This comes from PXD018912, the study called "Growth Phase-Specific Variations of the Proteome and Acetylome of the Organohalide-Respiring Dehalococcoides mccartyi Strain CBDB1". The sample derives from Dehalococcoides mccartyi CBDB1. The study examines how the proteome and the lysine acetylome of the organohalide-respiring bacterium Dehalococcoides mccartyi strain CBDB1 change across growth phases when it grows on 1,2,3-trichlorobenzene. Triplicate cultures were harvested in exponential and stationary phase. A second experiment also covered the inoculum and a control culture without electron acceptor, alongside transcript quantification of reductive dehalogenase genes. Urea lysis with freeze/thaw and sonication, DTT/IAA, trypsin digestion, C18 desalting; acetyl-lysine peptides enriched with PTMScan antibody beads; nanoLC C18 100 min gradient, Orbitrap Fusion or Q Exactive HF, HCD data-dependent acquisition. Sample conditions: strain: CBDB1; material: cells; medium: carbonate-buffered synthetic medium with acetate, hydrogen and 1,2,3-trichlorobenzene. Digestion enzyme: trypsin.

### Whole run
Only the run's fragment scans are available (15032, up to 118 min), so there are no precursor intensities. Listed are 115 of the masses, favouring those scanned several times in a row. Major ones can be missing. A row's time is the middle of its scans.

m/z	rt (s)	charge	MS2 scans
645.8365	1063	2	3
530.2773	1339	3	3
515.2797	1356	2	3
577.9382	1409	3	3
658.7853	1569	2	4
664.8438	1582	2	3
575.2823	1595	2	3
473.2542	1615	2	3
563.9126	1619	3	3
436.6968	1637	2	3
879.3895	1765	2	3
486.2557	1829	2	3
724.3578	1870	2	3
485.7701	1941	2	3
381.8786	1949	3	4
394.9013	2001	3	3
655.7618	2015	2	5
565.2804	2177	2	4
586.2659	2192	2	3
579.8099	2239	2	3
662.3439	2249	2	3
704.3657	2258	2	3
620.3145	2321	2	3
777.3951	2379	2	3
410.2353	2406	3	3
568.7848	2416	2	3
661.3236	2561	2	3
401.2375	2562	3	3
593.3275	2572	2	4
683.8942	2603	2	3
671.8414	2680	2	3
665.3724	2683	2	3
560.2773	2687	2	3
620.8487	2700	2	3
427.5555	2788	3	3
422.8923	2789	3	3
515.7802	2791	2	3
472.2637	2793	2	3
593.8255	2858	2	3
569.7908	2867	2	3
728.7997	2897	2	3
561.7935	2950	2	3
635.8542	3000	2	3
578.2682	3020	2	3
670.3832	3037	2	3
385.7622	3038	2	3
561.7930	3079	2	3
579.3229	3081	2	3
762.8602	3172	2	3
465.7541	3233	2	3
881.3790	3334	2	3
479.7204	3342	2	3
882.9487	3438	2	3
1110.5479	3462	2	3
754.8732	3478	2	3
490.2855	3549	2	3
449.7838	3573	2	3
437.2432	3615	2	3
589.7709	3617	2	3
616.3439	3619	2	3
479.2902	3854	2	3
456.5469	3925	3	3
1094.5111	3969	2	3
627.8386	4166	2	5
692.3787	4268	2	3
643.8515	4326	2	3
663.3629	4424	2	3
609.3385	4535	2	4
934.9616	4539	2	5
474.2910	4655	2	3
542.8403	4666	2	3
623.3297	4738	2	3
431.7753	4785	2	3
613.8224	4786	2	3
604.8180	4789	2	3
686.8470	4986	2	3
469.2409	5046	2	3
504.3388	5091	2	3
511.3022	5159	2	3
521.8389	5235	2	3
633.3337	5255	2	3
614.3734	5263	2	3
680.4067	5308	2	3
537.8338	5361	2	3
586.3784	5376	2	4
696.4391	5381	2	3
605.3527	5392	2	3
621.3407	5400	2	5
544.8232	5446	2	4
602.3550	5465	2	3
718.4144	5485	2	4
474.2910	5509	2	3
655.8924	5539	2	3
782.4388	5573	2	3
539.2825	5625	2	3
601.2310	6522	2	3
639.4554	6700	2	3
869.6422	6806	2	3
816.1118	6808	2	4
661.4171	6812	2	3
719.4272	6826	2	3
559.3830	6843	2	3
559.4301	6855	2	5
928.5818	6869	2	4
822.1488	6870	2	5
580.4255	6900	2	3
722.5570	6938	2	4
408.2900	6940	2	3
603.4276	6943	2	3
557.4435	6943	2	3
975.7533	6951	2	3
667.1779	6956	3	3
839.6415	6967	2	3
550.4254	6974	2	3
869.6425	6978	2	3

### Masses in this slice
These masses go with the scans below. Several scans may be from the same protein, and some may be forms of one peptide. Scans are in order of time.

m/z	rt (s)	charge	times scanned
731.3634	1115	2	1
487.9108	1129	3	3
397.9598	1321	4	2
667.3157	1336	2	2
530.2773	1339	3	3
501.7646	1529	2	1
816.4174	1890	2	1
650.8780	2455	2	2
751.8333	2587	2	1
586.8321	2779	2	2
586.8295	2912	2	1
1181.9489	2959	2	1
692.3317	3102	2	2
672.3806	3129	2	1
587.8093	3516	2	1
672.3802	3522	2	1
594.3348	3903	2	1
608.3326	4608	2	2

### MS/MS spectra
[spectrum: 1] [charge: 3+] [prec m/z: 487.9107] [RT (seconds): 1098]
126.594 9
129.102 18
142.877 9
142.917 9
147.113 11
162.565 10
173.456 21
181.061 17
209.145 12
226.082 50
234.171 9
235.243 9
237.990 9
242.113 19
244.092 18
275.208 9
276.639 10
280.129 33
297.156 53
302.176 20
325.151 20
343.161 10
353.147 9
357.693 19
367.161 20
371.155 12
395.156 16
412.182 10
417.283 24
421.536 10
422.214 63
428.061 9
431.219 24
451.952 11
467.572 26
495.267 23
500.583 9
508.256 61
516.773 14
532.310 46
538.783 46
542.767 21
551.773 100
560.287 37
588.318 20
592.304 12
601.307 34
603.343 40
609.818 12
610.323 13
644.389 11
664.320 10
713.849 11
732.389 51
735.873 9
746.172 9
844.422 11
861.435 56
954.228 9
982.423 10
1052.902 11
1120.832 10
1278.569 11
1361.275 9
Candidate: ENVSK[Carbamyl]EEADAAKK
Reliability: highly likely, 90%
From: Large ribosomal subunit protein bL12 (rplL, Q3ZXY0)
Annotation:
y1-H2O	129.102
y1	147.113
y4++	209.145
b2-H2O	226.082
b2	244.092
y2	275.208
y6++	302.176
b3-H2O	325.151
b3	343.161
y7-H2O++	357.693
b4-H2O	412.182
y4	417.283
y8-H2O++	422.214
y8++	431.219
y9-NH3++	508.256
y9++	516.773
y5	532.310
y10-NH3++	551.773
y10++	560.287
y11-NH3++	601.307
y6	603.343
y11++	609.818
y11++ isotope	610.323
y7	732.389
y8	861.435

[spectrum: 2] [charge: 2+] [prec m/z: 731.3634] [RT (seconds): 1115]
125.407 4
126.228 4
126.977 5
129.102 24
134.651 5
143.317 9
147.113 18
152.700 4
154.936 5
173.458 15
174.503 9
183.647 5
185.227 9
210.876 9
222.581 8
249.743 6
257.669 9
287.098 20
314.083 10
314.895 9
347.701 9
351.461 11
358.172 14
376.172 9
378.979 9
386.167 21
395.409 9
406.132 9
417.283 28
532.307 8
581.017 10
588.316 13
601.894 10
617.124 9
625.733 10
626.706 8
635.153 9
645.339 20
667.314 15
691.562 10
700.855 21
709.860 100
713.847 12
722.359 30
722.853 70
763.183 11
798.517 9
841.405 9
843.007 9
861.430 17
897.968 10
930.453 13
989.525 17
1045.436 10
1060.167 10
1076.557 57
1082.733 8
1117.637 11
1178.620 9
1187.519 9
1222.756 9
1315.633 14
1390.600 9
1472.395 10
The same neutral mass as scan 1, at another charge and at about the same time. A modification may sit on another residue here, which would move the fragments between the two sites. The peaks in common include scan 1's y1, y4, y5 and y8.
Candidate: [Carbamyl]-ENVSKEEADAAKK
Reliability: highly likely, 85%
From: Large ribosomal subunit protein bL12 (rplL, Q3ZXY0)
Annotation:
y1-H2O	129.102
y1	147.113
b2	287.098
a3	358.172
b3	386.167
y4	417.283
y5	532.307
y11++	588.316
y12++	645.339
precursor-H2O++	722.359
precursor-NH3++	722.853
y8	861.430
y9	989.525
b9	1045.436
y10	1076.557
b11	1187.519

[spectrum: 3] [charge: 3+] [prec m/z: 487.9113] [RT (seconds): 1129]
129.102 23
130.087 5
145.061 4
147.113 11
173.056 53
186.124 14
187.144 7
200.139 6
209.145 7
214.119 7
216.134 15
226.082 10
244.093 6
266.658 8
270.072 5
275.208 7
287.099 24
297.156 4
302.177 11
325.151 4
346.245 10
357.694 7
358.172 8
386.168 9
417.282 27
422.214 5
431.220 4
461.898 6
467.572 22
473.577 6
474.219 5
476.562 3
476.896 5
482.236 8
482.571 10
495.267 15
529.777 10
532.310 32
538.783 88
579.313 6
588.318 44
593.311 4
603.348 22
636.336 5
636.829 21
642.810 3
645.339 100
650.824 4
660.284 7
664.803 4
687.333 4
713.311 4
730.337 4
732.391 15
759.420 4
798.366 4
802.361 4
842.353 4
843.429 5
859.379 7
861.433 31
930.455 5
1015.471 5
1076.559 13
The same neutral mass as scan 2, at another charge and at about the same time. Recurring here: that scan's b3, y1, y4, y5, y8, y10, y11++ and y12++.
Candidate: [Carbamyl]-ENVSKEEADAAKK
Reliability: highly likely, 90%
From: Large ribosomal subunit protein bL12 (rplL, Q3ZXY0)
Annotation:
y1-H2O	129.102
y1-NH3	130.087
a1	145.061
y1	147.113
b1	173.056
int. NV-CO	186.124
int. AK	200.139
y4++	209.145
int. NV	214.119
int. SK	216.134
y5++	266.658
b2-NH3	270.072
y2	275.208
b2	287.099
y6++	302.177
y3	346.245
y7-H2O++	357.694
a3	358.172
b3	386.168
y4	417.282
y8-H2O++	422.214
y8++	431.220
int. SKEE	474.219
precursor-NH3+++	482.236
precursor-NH3+++ isotope	482.571
y9++	495.267
y10-H2O++	529.777
y5	532.310
y10++	538.783
y11-H2O++	579.313
y11++	588.318
y6	603.348
y12-H2O++	636.336
y12-NH3++	636.829
y12++	645.339
b6-NH3	713.311
b6	730.337
y7	732.391
b7-NH3	842.353
y8-H2O	843.429
b7	859.379
y8	861.433
y10	1076.559

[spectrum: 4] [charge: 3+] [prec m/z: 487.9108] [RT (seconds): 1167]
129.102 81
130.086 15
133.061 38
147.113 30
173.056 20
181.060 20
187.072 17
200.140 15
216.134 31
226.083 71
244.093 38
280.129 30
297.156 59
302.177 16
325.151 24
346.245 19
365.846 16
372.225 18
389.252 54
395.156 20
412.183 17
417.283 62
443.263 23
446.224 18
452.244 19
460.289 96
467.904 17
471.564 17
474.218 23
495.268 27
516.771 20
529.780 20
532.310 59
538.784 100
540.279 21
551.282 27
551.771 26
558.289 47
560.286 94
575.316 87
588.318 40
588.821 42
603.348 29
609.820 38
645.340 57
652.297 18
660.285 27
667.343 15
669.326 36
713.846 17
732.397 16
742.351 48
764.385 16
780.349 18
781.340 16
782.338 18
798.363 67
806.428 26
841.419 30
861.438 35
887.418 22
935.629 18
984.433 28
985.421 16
The same precursor as scan 1. Recurring here: scan 1's y5, y6, y6++, y7, y8, y9++, y10++ and y11++.
Candidate: ENVSK[Carbamyl]EEADAAKK
Reliability: highly likely, 85%
From: Large ribosomal subunit protein bL12 (rplL, Q3ZXY0)
Annotation:
y1-H2O	129.102
y1-NH3	130.086
y1	147.113
b2-H2O	226.083
b2	244.093
y6++	302.177
b3-H2O	325.151
y3	346.245
b4-H2O	412.183
y4	417.283
y9++	516.771
y5	532.310
y10-H2O++	551.282
y10-NH3++	551.771
y10++	560.286
y6	603.348
y11++	609.820
y7	732.397
y8	861.438

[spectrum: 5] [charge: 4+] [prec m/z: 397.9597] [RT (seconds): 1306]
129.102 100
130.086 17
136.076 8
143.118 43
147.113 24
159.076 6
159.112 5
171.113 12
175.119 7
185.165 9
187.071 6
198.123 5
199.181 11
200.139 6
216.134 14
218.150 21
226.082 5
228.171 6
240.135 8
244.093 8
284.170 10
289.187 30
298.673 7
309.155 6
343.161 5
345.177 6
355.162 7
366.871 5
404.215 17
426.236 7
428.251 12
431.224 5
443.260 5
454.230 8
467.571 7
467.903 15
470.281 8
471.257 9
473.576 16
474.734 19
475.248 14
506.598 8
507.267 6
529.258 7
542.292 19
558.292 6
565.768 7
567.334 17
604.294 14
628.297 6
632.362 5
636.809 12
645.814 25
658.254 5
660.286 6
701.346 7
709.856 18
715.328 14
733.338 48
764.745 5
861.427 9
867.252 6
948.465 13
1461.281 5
Candidate: AVKENVSKEEADAAK
Reliability: almost certain, 99%
From: Large ribosomal subunit protein bL12 (rplL, Q3ZXY0)
Annotation:
y1-H2O	129.102
y1-NH3	130.086
a2	143.118
y1	147.113
int. AD-CO	159.076
b2	171.113
int. AD	187.071
int. SK-H2O	198.123
y2-H2O	200.139
int. SK	216.134
y2	218.150
int. EN-H2O	226.082
int. VK	228.171
int. EN	244.093
y3	289.187
int. ENV	343.161
int. SKE	345.177
y4	404.215
b4	428.251
y8++	431.224
int. VKEN	471.257
y13+++	473.576
y9++	474.734
y5	475.248
y14+++	506.598
b5	542.292
y6	604.294
y12-H2O++	636.809
y12++	645.814
y13-NH3++	701.346
y13++	709.856
y7-H2O	715.328
y7	733.338
y8	861.427
y9	948.465

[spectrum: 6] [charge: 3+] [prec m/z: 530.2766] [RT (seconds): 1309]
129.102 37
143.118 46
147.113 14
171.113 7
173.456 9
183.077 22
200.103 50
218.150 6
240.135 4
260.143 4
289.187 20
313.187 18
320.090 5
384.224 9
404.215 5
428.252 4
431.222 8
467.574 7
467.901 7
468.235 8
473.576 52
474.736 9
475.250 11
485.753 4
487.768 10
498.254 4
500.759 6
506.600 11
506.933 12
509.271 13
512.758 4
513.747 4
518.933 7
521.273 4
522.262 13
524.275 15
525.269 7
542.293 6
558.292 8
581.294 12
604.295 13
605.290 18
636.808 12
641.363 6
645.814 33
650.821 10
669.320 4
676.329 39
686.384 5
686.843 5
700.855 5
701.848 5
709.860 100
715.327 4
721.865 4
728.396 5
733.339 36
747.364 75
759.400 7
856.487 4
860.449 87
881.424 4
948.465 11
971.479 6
Same neutral mass as scan 5, in a different charge state and at about the same time. The peaks in common include that scan's y7, y8++, y9, y9++, y12++, y13++, y13+++ and y14+++.
Candidate: AVKENVSKEEADAAK
Reliability: almost certain, 99%
From: Large ribosomal subunit protein bL12 (rplL, Q3ZXY0)
Annotation:
y1-H2O	129.102
a2	143.118
y1	147.113
b2	171.113
y2	218.150
y3	289.187
y4	404.215
b4	428.252
y8++	431.222
y13+++	473.576
y9++	474.736
y5	475.250
y14+++	506.600
y14+++ isotope	506.933
y10++	524.275
b5-NH3	525.269
b5	542.293
y11++	581.294
y6	604.295
y12-H2O++	636.808
b6	641.363
y12++	645.814
b12++	650.821
y13-H2O++	700.855
y13++	709.860
y7-H2O	715.327
b14++	721.865
b7	728.396
y7	733.339
y14++	759.400
b8	856.487
y9	948.465

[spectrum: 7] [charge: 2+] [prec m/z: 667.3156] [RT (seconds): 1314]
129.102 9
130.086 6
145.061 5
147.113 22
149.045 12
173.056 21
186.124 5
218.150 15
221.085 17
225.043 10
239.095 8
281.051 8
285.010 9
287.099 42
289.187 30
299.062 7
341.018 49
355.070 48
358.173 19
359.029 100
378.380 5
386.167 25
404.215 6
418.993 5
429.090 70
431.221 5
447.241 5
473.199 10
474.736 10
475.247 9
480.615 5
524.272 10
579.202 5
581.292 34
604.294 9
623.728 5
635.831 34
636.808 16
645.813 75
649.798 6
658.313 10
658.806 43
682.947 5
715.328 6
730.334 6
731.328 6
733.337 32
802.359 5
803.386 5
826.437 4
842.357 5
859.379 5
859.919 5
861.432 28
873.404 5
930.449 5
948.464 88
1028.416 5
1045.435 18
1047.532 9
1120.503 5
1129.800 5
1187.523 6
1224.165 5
Compared with scan 1, this peptide measures about 128.09 Da lighter. Recurring here: that scan's y1. Moved by the same mass: scan 1's y4 to 289.187 (y3 here), y5 to 404.215 (y4 here), y6 to 475.247 (y5 here), y7 to 604.294 (y6 here), y8 to 733.337 (y7 here).
Candidate: [Carbamyl]-ENVSKEEADAAK
Reliability: highly likely, 90%
From: Large ribosomal subunit protein bL12 (rplL, Q3ZXY0)
Annotation:
y1-H2O	129.102
y1-NH3	130.086
a1	145.061
y1	147.113
b1	173.056
y2	218.150
b2	287.099
y3	289.187
a3	358.173
b3	386.167
y4	404.215
y8++	431.221
b4	473.199
y9++	474.736
y5	475.247
y10++	524.272
y11++	581.292
y6	604.294
precursor-H2O++	658.313
precursor-NH3++	658.806
y7-H2O	715.328
b6	730.334
y7	733.337
b7-NH3	842.357
b7	859.379
y8	861.432
y9-H2O	930.449
y9	948.464
b9-NH3	1028.416
b9	1045.435
y10	1047.532
b11	1187.523

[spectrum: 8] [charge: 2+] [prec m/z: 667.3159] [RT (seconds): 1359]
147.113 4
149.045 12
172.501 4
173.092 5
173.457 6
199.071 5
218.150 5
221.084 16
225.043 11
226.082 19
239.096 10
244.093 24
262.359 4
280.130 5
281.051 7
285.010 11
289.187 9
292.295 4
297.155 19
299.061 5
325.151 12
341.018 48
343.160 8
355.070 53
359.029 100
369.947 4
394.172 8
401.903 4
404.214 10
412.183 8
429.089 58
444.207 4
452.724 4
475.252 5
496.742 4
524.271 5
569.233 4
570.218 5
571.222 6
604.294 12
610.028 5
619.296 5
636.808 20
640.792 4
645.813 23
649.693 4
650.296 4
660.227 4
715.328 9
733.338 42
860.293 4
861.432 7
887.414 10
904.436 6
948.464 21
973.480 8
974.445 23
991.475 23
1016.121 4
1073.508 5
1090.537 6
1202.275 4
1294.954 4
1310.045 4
Same precursor as scan 7. A modification may sit on another residue here, which would move the fragments between the two sites. Recurring here: scan 7's y1, y2, y3, y4, y5, y6 and y7.
Candidate: ENVSK[Carbamyl]EEADAAK
Reliability: highly likely, 90%
From: Large ribosomal subunit protein bL12 (rplL, Q3ZXY0)
Annotation:
y1	147.113
y2	218.150
b2-H2O	226.082
b2	244.093
y3	289.187
b3-H2O	325.151
b3	343.160
y4	404.214
b4-H2O	412.183
y8-NH3++	444.207
y8++	452.724
y5	475.252
y6	604.294
y7-H2O	715.328
y7	733.338
y8-NH3	887.414
y8	904.436
y9-NH3	974.445
y9	991.475
y10-NH3	1073.508
y10	1090.537

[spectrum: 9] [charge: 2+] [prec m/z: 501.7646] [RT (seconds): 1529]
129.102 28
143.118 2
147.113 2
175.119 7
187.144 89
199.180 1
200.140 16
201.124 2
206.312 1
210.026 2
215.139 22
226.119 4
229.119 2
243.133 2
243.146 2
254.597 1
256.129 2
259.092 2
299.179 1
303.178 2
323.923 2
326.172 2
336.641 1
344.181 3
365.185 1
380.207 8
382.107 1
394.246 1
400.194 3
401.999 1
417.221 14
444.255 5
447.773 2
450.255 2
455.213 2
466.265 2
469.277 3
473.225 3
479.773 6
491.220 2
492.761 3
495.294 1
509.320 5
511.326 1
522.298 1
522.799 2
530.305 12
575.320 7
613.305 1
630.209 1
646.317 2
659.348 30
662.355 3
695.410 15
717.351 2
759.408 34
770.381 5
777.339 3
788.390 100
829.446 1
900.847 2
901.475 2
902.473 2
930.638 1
Candidate: TLEEINQR
Reliability: almost certain, 99%
From: Homocysteine biosynthesis enzyme sulfur-incorporation domain-containing protein (cbdbA872, A0A916KMF6)
Annotation:
y1	175.119
a2	187.144
b2	215.139
int. LE	243.133
int. EE	259.092
y2	303.178
b3-H2O	326.172
b3	344.181
y3-NH3	400.194
y3	417.221
b4-H2O	455.213
b4	473.225
precursor-H2O++	492.761
y4	530.305
y5	659.348
y6-H2O	770.381
y6	788.390
y7	901.475
y7 isotope	902.473

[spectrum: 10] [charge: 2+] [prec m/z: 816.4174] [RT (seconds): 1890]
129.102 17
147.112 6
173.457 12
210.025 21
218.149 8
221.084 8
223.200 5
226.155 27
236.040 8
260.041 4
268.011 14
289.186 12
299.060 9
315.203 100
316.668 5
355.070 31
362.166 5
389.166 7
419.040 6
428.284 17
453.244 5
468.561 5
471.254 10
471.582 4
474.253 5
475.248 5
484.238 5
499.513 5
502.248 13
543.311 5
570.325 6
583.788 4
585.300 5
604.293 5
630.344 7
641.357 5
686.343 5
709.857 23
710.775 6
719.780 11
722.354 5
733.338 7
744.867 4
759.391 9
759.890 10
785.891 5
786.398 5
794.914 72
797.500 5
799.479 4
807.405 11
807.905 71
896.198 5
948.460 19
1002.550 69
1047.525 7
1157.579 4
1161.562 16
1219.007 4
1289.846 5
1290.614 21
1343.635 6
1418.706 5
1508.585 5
Compared with scan 5, this peptide measures about 43.01 Da heavier. Recurring here: that scan's y1, y2, y3, y5, y6, y7, y9 and y13++. Shifted by that mass: that scan's b4 to 471.254, b5 to 585.300.
Candidate: [Carbamyl]-AVKENVSKEEADAAK
Reliability: more likely than not, 80%
From: Large ribosomal subunit protein bL12 (rplL, Q3ZXY0), if the peptide is right
Annotation:
y1-H2O	129.102
y1	147.112
y2	218.149
y3	289.186
int. VSK	315.203
b4-H2O	453.244
b4	471.254
y5	475.248
b5	585.300
y6	604.293
y13++	709.857
y7	733.338
y14++	759.391
y14++ isotope	759.890
precursor-H2O++	807.405
precursor-NH3++	807.905
y9	948.460
y10	1047.525
b10	1157.579
y11	1161.562
y12	1290.614
b12	1343.635
y13	1418.706

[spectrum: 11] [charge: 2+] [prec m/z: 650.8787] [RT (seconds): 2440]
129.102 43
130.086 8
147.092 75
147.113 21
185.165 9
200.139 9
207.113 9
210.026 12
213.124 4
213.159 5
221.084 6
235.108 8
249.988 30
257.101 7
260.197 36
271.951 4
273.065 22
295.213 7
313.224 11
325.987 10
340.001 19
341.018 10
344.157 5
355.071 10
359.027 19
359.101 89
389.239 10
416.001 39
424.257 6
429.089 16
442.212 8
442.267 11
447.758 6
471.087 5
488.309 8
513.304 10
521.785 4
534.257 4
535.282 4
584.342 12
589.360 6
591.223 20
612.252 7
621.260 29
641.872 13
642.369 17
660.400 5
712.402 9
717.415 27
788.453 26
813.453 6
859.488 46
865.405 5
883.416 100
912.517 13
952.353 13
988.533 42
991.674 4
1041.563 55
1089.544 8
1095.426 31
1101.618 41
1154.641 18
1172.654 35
Candidate: KALEAAGATVEIK
Reliability: almost certain, 99%
From: Large ribosomal subunit protein bL12 (rplL, Q3ZXY0)
Annotation:
y1-H2O	129.102
y1-NH3	130.086
y1	147.113
b2	200.139
y2	260.197
b3-H2O	295.213
b3	313.224
y3	389.239
b4-H2O	424.257
b4	442.267
b10-H2O++	447.758
y4	488.309
b5	513.304
b6	584.342
y5	589.360
precursor-H2O++	641.872
precursor-NH3++	642.369
y6	660.400
b8	712.402
y7	717.415
y8	788.453
b9	813.453
y9	859.488
b10	912.517
y10	988.533
b11	1041.563
y11	1101.618
b12	1154.641
y12	1172.654

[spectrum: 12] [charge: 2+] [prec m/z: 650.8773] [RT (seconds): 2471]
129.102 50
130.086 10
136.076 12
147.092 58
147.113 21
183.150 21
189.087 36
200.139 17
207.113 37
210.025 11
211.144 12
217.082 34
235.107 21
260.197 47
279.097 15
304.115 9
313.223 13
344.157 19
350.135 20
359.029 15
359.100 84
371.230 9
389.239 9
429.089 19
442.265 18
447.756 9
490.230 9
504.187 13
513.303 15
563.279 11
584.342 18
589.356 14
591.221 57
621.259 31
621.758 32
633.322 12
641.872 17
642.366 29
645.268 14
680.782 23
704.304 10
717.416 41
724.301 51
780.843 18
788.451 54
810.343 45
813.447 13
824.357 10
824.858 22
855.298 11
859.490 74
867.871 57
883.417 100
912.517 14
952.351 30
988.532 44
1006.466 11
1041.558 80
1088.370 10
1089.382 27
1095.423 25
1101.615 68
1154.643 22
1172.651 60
Same precursor as scan 11. Shared peaks include scan 11's y3, y5, y7, y8, y9, y10, y11 and y12.
Candidate: KALEAAGATVEIK
Reliability: almost certain, 99%
From: Large ribosomal subunit protein bL12 (rplL, Q3ZXY0)
Annotation:
y1-H2O	129.102
y1-NH3	130.086
y1	147.113
b2	200.139
y2	260.197
b3	313.223
y3-H2O	371.230
y3	389.239
b4	442.265
b10-H2O++	447.756
b5	513.303
b6	584.342
y5	589.356
precursor-H2O++	641.872
precursor-NH3++	642.366
y7	717.416
y8	788.451
b9	813.447
y9	859.490
b10	912.517
y10	988.532
b11	1041.558
y11	1101.615
b12	1154.643
y12	1172.651

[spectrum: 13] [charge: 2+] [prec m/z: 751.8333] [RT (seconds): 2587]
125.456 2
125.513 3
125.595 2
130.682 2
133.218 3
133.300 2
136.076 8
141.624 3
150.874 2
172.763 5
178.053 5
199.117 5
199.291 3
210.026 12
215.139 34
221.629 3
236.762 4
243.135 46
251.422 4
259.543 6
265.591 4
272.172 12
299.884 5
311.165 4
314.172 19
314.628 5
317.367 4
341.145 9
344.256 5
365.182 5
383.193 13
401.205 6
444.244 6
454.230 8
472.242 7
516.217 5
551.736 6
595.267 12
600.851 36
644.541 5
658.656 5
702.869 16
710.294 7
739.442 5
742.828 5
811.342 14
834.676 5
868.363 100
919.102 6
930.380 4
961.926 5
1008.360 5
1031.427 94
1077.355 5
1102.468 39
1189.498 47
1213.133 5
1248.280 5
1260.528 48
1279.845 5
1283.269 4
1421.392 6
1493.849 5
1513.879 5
Candidate: LEASAYGTDC[Carbamidomethyl]YPR
Reliability: almost certain, 99%
From: Homocysteine biosynthesis enzyme sulfur-incorporation domain-containing protein (cbdbA872, A0A916KMF6)
Annotation:
imm Y	136.076
a2	215.139
b2	243.135
y2	272.172
b3	314.172
b4-H2O	383.193
b4	401.205
a5	444.244
b5-H2O	454.230
b5	472.242
y8++	516.217
y9++	551.736
y4	595.267
y5	710.294
precursor-H2O++	742.828
y6	811.342
y7	868.363
y8	1031.427
y9	1102.468
y10	1189.498
y11	1260.528

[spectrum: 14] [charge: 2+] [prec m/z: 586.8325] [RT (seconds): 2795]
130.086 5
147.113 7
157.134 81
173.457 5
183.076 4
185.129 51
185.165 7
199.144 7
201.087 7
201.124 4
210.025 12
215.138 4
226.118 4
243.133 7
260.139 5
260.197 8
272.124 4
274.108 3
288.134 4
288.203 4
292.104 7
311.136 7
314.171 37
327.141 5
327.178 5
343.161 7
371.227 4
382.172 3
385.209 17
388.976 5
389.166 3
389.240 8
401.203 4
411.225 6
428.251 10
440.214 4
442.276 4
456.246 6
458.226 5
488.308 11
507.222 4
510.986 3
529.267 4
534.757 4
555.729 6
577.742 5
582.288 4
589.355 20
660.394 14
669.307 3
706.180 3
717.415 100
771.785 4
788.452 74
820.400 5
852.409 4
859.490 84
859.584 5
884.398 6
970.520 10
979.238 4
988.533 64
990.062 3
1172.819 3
Against scan 12, this peptide measures about 128.09 Da lighter. Recurring here: scan 12's y1, y2, y3, y5, y7, y8, y9 and y10. Shifted by that mass: that scan's b3 to 185.129 (b2 here), b4 to 314.171 (b3 here), b5 to 385.209 (b4 here), b6 to 456.246 (b5 here).
Candidate: ALEAAGATVEIK
Reliability: almost certain, 99%
From: Large ribosomal subunit protein bL12 (rplL, Q3ZXY0)
Annotation:
y1-NH3	130.086
y1	147.113
a2	157.134
int. EA-H2O	183.076
b2	185.129
int. EA	201.087
int. TV	201.124
int. LE-CO	215.138
int. LE	243.133
y2	260.197
int. EAA	272.124
b3	314.171
y3-H2O	371.227
b4	385.209
y3	389.240
int. ATVE	401.203
a5	428.251
b5	456.246
y4	488.308
y5	589.355
y6	660.394
y7	717.415
y8	788.452
y9	859.490
y10-H2O	970.520
y10	988.533

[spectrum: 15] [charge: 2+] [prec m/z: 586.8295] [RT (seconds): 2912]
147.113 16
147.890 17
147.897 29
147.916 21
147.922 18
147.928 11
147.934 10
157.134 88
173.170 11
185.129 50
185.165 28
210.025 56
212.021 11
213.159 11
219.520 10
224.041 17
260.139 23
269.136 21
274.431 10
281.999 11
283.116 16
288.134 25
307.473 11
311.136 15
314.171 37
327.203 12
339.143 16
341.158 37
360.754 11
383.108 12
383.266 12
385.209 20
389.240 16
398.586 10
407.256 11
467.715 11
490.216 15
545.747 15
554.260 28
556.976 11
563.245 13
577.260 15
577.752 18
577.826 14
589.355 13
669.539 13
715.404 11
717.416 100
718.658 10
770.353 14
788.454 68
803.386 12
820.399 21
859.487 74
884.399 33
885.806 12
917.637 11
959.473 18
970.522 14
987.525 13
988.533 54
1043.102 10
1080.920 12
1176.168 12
Same precursor as scan 14, but 2 min later. The peaks in common include scan 14's b4, y1, y3, y5, y7, y8, y9 and y10.
Candidate: ALEAAGATVEIK
Reliability: almost certain, 99%
From: Large ribosomal subunit protein bL12 (rplL, Q3ZXY0)
Annotation:
y1	147.113
a2	157.134
b2	185.129
b3	314.171
b4	385.209
y3	389.240
precursor-H2O++	577.826
y5	589.355
y7	717.416
y8	788.454
y9	859.487
y10-H2O	970.522
y10	988.533

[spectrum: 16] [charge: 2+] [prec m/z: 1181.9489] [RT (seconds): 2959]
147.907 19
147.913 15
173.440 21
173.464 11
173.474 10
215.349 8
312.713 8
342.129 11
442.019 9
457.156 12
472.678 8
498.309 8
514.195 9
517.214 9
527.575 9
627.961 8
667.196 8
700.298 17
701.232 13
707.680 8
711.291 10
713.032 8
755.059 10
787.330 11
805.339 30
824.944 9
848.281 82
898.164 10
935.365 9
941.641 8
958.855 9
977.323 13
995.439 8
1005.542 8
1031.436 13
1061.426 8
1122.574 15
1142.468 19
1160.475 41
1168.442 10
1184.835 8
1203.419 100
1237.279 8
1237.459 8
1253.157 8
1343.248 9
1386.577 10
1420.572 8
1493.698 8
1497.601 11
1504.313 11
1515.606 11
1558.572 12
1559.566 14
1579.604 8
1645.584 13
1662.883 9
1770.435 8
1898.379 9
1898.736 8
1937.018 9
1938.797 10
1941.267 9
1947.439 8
Candidate: M[Oxidation]PASESVSPEEPEEPDEDDEE
Reliability: highly likely, 90%
From: Uncharacterized protein (cbdbB11, A0A916KLU4)
Annotation:
int. EPD	342.129
int. PDED	457.156
b5-H2O	514.195
b7-H2O	700.298
int. PDEDDE	701.232
b8-H2O	787.330
b8	805.339
y7	848.281
y8	977.323
b10	1031.436
b11-H2O	1142.468
b11	1160.475
y10	1203.419
b13	1386.577
b14-H2O	1497.601
b14	1515.606
y13	1558.572
y13 isotope	1559.566
y14	1645.584

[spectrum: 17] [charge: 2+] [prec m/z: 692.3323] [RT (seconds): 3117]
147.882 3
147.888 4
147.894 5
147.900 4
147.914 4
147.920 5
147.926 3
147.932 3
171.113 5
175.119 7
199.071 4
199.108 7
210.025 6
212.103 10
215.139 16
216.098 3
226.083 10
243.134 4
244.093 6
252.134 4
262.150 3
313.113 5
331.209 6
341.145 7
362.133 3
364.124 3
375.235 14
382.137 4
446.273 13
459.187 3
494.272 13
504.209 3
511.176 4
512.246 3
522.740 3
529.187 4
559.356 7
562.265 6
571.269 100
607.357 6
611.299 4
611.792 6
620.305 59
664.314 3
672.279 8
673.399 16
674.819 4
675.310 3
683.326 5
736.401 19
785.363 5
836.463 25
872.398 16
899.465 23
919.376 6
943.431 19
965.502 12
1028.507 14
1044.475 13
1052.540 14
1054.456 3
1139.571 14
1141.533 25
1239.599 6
Candidate: EIPTASLC[Carbamidomethyl]SYSR
Reliability: almost certain, 99%
From: Homocysteine biosynthesis enzyme sulfur-incorporation domain-containing protein (cbdbA872, A0A916KMF6)
Annotation:
y1	175.119
a2	215.139
b2	243.134
y2	262.150
y4	512.246
y9++	522.740
y10-H2O++	562.265
y10++	571.269
y5	672.279
precursor-H2O++	683.326
y6	785.363
y7	872.398
y8	943.431
y9	1044.475
y10	1141.533
Apparently also in the isolation window: ENSSEYNLASLR (2+), giving b2 244.093, y3 375.235, y4 446.273, y5 559.356, y6 673.399, y7 836.463, y8 965.502, y9 1052.540, y10 1139.571

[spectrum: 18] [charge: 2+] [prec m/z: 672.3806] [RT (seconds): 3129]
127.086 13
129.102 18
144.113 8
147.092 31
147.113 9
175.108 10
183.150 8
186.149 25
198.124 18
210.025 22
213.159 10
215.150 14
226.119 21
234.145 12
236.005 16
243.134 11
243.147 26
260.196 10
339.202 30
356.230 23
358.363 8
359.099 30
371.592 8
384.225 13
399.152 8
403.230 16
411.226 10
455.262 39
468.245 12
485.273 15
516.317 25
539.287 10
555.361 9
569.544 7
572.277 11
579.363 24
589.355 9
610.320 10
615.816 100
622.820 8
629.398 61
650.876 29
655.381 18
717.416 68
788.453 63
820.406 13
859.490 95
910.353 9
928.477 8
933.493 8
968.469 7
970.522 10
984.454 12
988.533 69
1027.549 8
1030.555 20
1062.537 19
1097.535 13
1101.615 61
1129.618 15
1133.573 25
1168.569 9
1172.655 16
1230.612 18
Against scan 11, this peptide measures about 43.00 Da heavier. Shared peaks include that scan's y2, y5, y7, y8, y9, y10, y11 and y12. Moved by the same mass: scan 11's b2 to 243.147, b3 to 356.230, b4 to 485.273.
Candidate: K[Carbamyl]ALEAAGATVEIK
Reliability: more likely than not, 65%
Runners-up: [Carbamyl]-KALEAAGATVEIK [less likely, 25%]
Positional isomers that this scan does not fully resolve.
From: Large ribosomal subunit protein bL12 (rplL, Q3ZXY0)
Annotation, assuming the first:
y1-H2O	129.102
a1	144.113
y1	147.113
a2	215.150
b2-NH3	226.119
int. LE	243.134
b2	243.147
y2	260.196
b3-NH3	339.202
b3	356.230
b4-NH3	468.245
b4	485.273
b5-NH3	539.287
y5	589.355
b6-NH3	610.320
y7	717.416
y8	788.453
y9	859.490
y10-H2O	970.522
y10	988.533
y11	1101.615
y12	1172.655

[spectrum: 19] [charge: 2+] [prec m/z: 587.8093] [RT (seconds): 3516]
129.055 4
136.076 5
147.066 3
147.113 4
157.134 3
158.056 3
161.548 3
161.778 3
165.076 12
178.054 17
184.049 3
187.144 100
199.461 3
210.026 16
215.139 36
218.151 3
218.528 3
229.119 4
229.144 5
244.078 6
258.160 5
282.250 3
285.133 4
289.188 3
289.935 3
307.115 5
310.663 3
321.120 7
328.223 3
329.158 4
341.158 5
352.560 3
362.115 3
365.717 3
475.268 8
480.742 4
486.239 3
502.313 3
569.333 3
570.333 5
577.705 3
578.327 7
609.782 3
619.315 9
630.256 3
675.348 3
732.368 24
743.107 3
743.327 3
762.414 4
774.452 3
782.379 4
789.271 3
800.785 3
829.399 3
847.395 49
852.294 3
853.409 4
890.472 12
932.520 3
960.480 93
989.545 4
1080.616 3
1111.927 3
Candidate: TIIDGAEWAAK
Reliability: almost certain, 99%
From: Uncharacterized protein (cbdbB11, A0A916KLU4)
Annotation:
y1	147.113
a2	187.144
b2	215.139
y2	218.151
int. ID	229.119
y3	289.188
b3	328.223
y4	475.268
y9++	480.742
y6	675.348
y7	732.368
y8	847.395
y9	960.480

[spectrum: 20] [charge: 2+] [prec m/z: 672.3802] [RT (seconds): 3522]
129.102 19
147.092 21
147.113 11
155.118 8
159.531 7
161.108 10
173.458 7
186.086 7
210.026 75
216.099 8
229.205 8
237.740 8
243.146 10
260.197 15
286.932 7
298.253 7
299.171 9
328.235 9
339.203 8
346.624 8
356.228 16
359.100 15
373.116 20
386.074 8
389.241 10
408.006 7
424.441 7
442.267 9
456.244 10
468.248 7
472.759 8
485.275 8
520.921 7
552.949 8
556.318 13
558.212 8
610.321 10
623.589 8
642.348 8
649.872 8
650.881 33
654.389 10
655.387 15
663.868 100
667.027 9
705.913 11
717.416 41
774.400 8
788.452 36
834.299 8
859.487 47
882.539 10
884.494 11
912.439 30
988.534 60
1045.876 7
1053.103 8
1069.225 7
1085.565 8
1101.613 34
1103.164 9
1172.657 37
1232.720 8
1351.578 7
Compared with scan 11, the neutral mass is about 43.00 Da heavier. The peaks in common include that scan's y2, y3, y7, y8, y9, y10, y11 and y12. Shifted by that mass: that scan's b2 to 243.146, b3 to 356.228, b4 to 485.275, b5 to 556.318.
Candidate: [Carbamyl]-KALEAAGATVEIK
Reliability: about even, 50%
Runners-up: K[Carbamyl]ALEAAGATVEIK [about even, 40%]
Positional isomers that this scan does not fully resolve.
From: Large ribosomal subunit protein bL12 (rplL, Q3ZXY0)
Annotation, assuming the first:
y1-H2O	129.102
y1	147.113
b2	243.146
y2	260.197
a3	328.235
b3-NH3	339.203
b3	356.228
y3	389.241
b4-NH3	468.248
b4	485.275
b5	556.318
b6-NH3	610.321
precursor-NH3++	663.868
y7	717.416
y8	788.452
y9	859.487
y10	988.534
y11	1101.613
y12	1172.657

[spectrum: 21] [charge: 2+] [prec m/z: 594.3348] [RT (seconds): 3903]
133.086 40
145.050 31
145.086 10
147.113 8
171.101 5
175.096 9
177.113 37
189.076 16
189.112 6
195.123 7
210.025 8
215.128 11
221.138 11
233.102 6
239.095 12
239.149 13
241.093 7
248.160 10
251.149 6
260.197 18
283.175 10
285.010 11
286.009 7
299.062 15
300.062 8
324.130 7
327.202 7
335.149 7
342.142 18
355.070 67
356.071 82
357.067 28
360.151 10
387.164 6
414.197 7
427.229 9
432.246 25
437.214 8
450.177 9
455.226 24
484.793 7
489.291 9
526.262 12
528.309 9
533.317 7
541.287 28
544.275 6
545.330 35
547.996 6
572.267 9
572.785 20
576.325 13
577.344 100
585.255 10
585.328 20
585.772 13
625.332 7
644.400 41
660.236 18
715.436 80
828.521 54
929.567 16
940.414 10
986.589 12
Candidate: GGSGTLAVIGDLK
Reliability: almost certain, 99%
From: Homocysteine biosynthesis enzyme sulfur-incorporation domain-containing protein (cbdbA872, A0A916KMF6)
Annotation:
y1	147.113
b4-H2O	241.093
y2	260.197
b5-H2O	342.142
b5	360.151
y4	432.246
b6-H2O	455.226
y10-H2O++	484.793
b7-H2O	526.262
y5-NH3	528.309
b7	544.275
y5	545.330
precursor-H2O++	585.328
b8-H2O	625.332
y6	644.400
y7	715.436
y8	828.521
y9	929.567
y10	986.589

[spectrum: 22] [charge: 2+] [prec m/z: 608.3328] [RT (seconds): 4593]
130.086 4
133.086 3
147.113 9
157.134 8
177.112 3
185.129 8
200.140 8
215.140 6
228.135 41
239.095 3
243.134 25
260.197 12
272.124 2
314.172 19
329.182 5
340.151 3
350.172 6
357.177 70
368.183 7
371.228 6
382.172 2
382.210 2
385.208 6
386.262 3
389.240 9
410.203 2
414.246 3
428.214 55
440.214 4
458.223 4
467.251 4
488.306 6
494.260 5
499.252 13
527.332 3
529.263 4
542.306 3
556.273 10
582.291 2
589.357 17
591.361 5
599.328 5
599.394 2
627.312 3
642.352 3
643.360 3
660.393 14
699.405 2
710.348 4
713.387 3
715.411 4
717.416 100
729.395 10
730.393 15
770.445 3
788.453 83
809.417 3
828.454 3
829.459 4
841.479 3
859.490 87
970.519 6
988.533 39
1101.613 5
Relative to scan 14, the neutral mass is about 43.00 Da heavier. The peaks in common include that scan's y3, y4, y5, y6, y7, y8, y9 and y10. Shifted by that mass: that scan's b2 to 228.135, b3 to 357.177, b4 to 428.214, b5 to 499.252.
Candidate: [Carbamyl]-ALEAAGATVEIK
Reliability: highly likely, 90%
From: Large ribosomal subunit protein bL12 (rplL, Q3ZXY0)
Annotation:
y1-NH3	130.086
y1	147.113
a2	200.140
int. LE-CO	215.140
b2	228.135
int. LE	243.134
y2	260.197
int. EAA	272.124
int. LEA	314.172
a3	329.182
b3	357.177
y3-H2O	371.228
int. LEAA	385.208
y3	389.240
b4-H2O	410.203
b4	428.214
y4	488.306
b5	499.252
y11-H2O++	542.306
b6	556.273
y5	589.357
precursor-H2O++	599.328
b7	627.312
y6	660.393
y7-H2O	699.405
b8-H2O	710.348
y7	717.416
y8-H2O	770.445
y8	788.453
b9-H2O	809.417
y9-H2O	841.479
y9	859.490
y10-H2O	970.519
y10	988.533
y11	1101.613

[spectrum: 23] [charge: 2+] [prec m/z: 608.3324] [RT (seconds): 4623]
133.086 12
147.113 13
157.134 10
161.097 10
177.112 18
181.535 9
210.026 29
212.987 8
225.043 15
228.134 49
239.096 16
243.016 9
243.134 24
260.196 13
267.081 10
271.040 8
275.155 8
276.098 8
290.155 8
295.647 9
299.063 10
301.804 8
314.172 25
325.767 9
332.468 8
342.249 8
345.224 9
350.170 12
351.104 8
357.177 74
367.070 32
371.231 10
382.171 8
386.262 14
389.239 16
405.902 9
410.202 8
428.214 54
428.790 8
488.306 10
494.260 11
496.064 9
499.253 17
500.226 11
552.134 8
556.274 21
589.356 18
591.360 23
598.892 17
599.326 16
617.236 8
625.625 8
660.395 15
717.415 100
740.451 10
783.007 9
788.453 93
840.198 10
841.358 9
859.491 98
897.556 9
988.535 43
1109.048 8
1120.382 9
Same precursor as scan 22. Shared peaks include that scan's y3, y4, y5, y6, y7, y8, y9 and y10.
Candidate: [Carbamyl]-ALEAAGATVEIK
Reliability: highly likely, 90%
From: Large ribosomal subunit protein bL12 (rplL, Q3ZXY0)
Annotation:
y1	147.113
b2	228.134
int. LE	243.134
y2	260.196
int. LEA	314.172
b3	357.177
y3-H2O	371.231
y3	389.239
b4-H2O	410.202
b4	428.214
y4	488.306
b5	499.253
b6	556.274
y5	589.356
precursor-H2O++	599.326
y6	660.395
y7	717.415
y8	788.453
y9	859.491
y10	988.535

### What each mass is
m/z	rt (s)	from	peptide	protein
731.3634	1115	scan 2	[Carbamyl]-ENVSKEEADAAKK	rplL
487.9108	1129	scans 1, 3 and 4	[Carbamyl]-ENVSKEEADAAKK	rplL
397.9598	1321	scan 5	AVKENVSKEEADAAK	rplL
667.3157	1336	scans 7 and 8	ENVSK[Carbamyl]EEADAAK	rplL
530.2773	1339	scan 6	AVKENVSKEEADAAK	rplL
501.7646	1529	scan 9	TLEEINQR	cbdbA872
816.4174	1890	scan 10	[Carbamyl]-AVKENVSKEEADAAK (uncertain)	rplL, if the peptide is right
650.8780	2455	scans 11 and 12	KALEAAGATVEIK	rplL
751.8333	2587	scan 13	LEASAYGTDC[Carbamidomethyl]YPR	cbdbA872
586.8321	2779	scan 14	ALEAAGATVEIK	rplL
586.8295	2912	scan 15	ALEAAGATVEIK	rplL
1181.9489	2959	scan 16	M[Oxidation]PASESVSPEEPEEPDEDDEE	cbdbB11
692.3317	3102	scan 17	EIPTASLC[Carbamidomethyl]SYSR	cbdbA872
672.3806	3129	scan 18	K[Carbamyl]ALEAAGATVEIK (site uncertain)	rplL
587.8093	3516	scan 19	TIIDGAEWAAK	cbdbB11
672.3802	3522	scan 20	[Carbamyl]-KALEAAGATVEIK (site uncertain)	rplL
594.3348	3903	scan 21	GGSGTLAVIGDLK	cbdbA872
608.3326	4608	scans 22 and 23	[Carbamyl]-ALEAAGATVEIK	rplL

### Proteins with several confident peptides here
- Scans 1, 2, 3, 4, 5, 6, 7, 8, 11, 12, 14, 15, 18, 20, 22 and 23: 5 peptides of Large ribosomal subunit protein bL12 (rplL, Q3ZXY0). These scans cover residues 96-123 of its 123 residues. Scan 10 may belong here too.
- Scans 9, 13, 17 and 21: 4 peptides of Homocysteine biosynthesis enzyme sulfur-incorporation domain-containing protein (cbdbA872, A0A916KMF6). These scans cover residues 4-11, 131-143, 251-263 and 346-357 of its 408 residues.
- Scans 16 and 19: 2 peptides of Uncharacterized protein (cbdbB11, A0A916KLU4). These scans cover residues 211-221 and 236-256 of its 256 residues.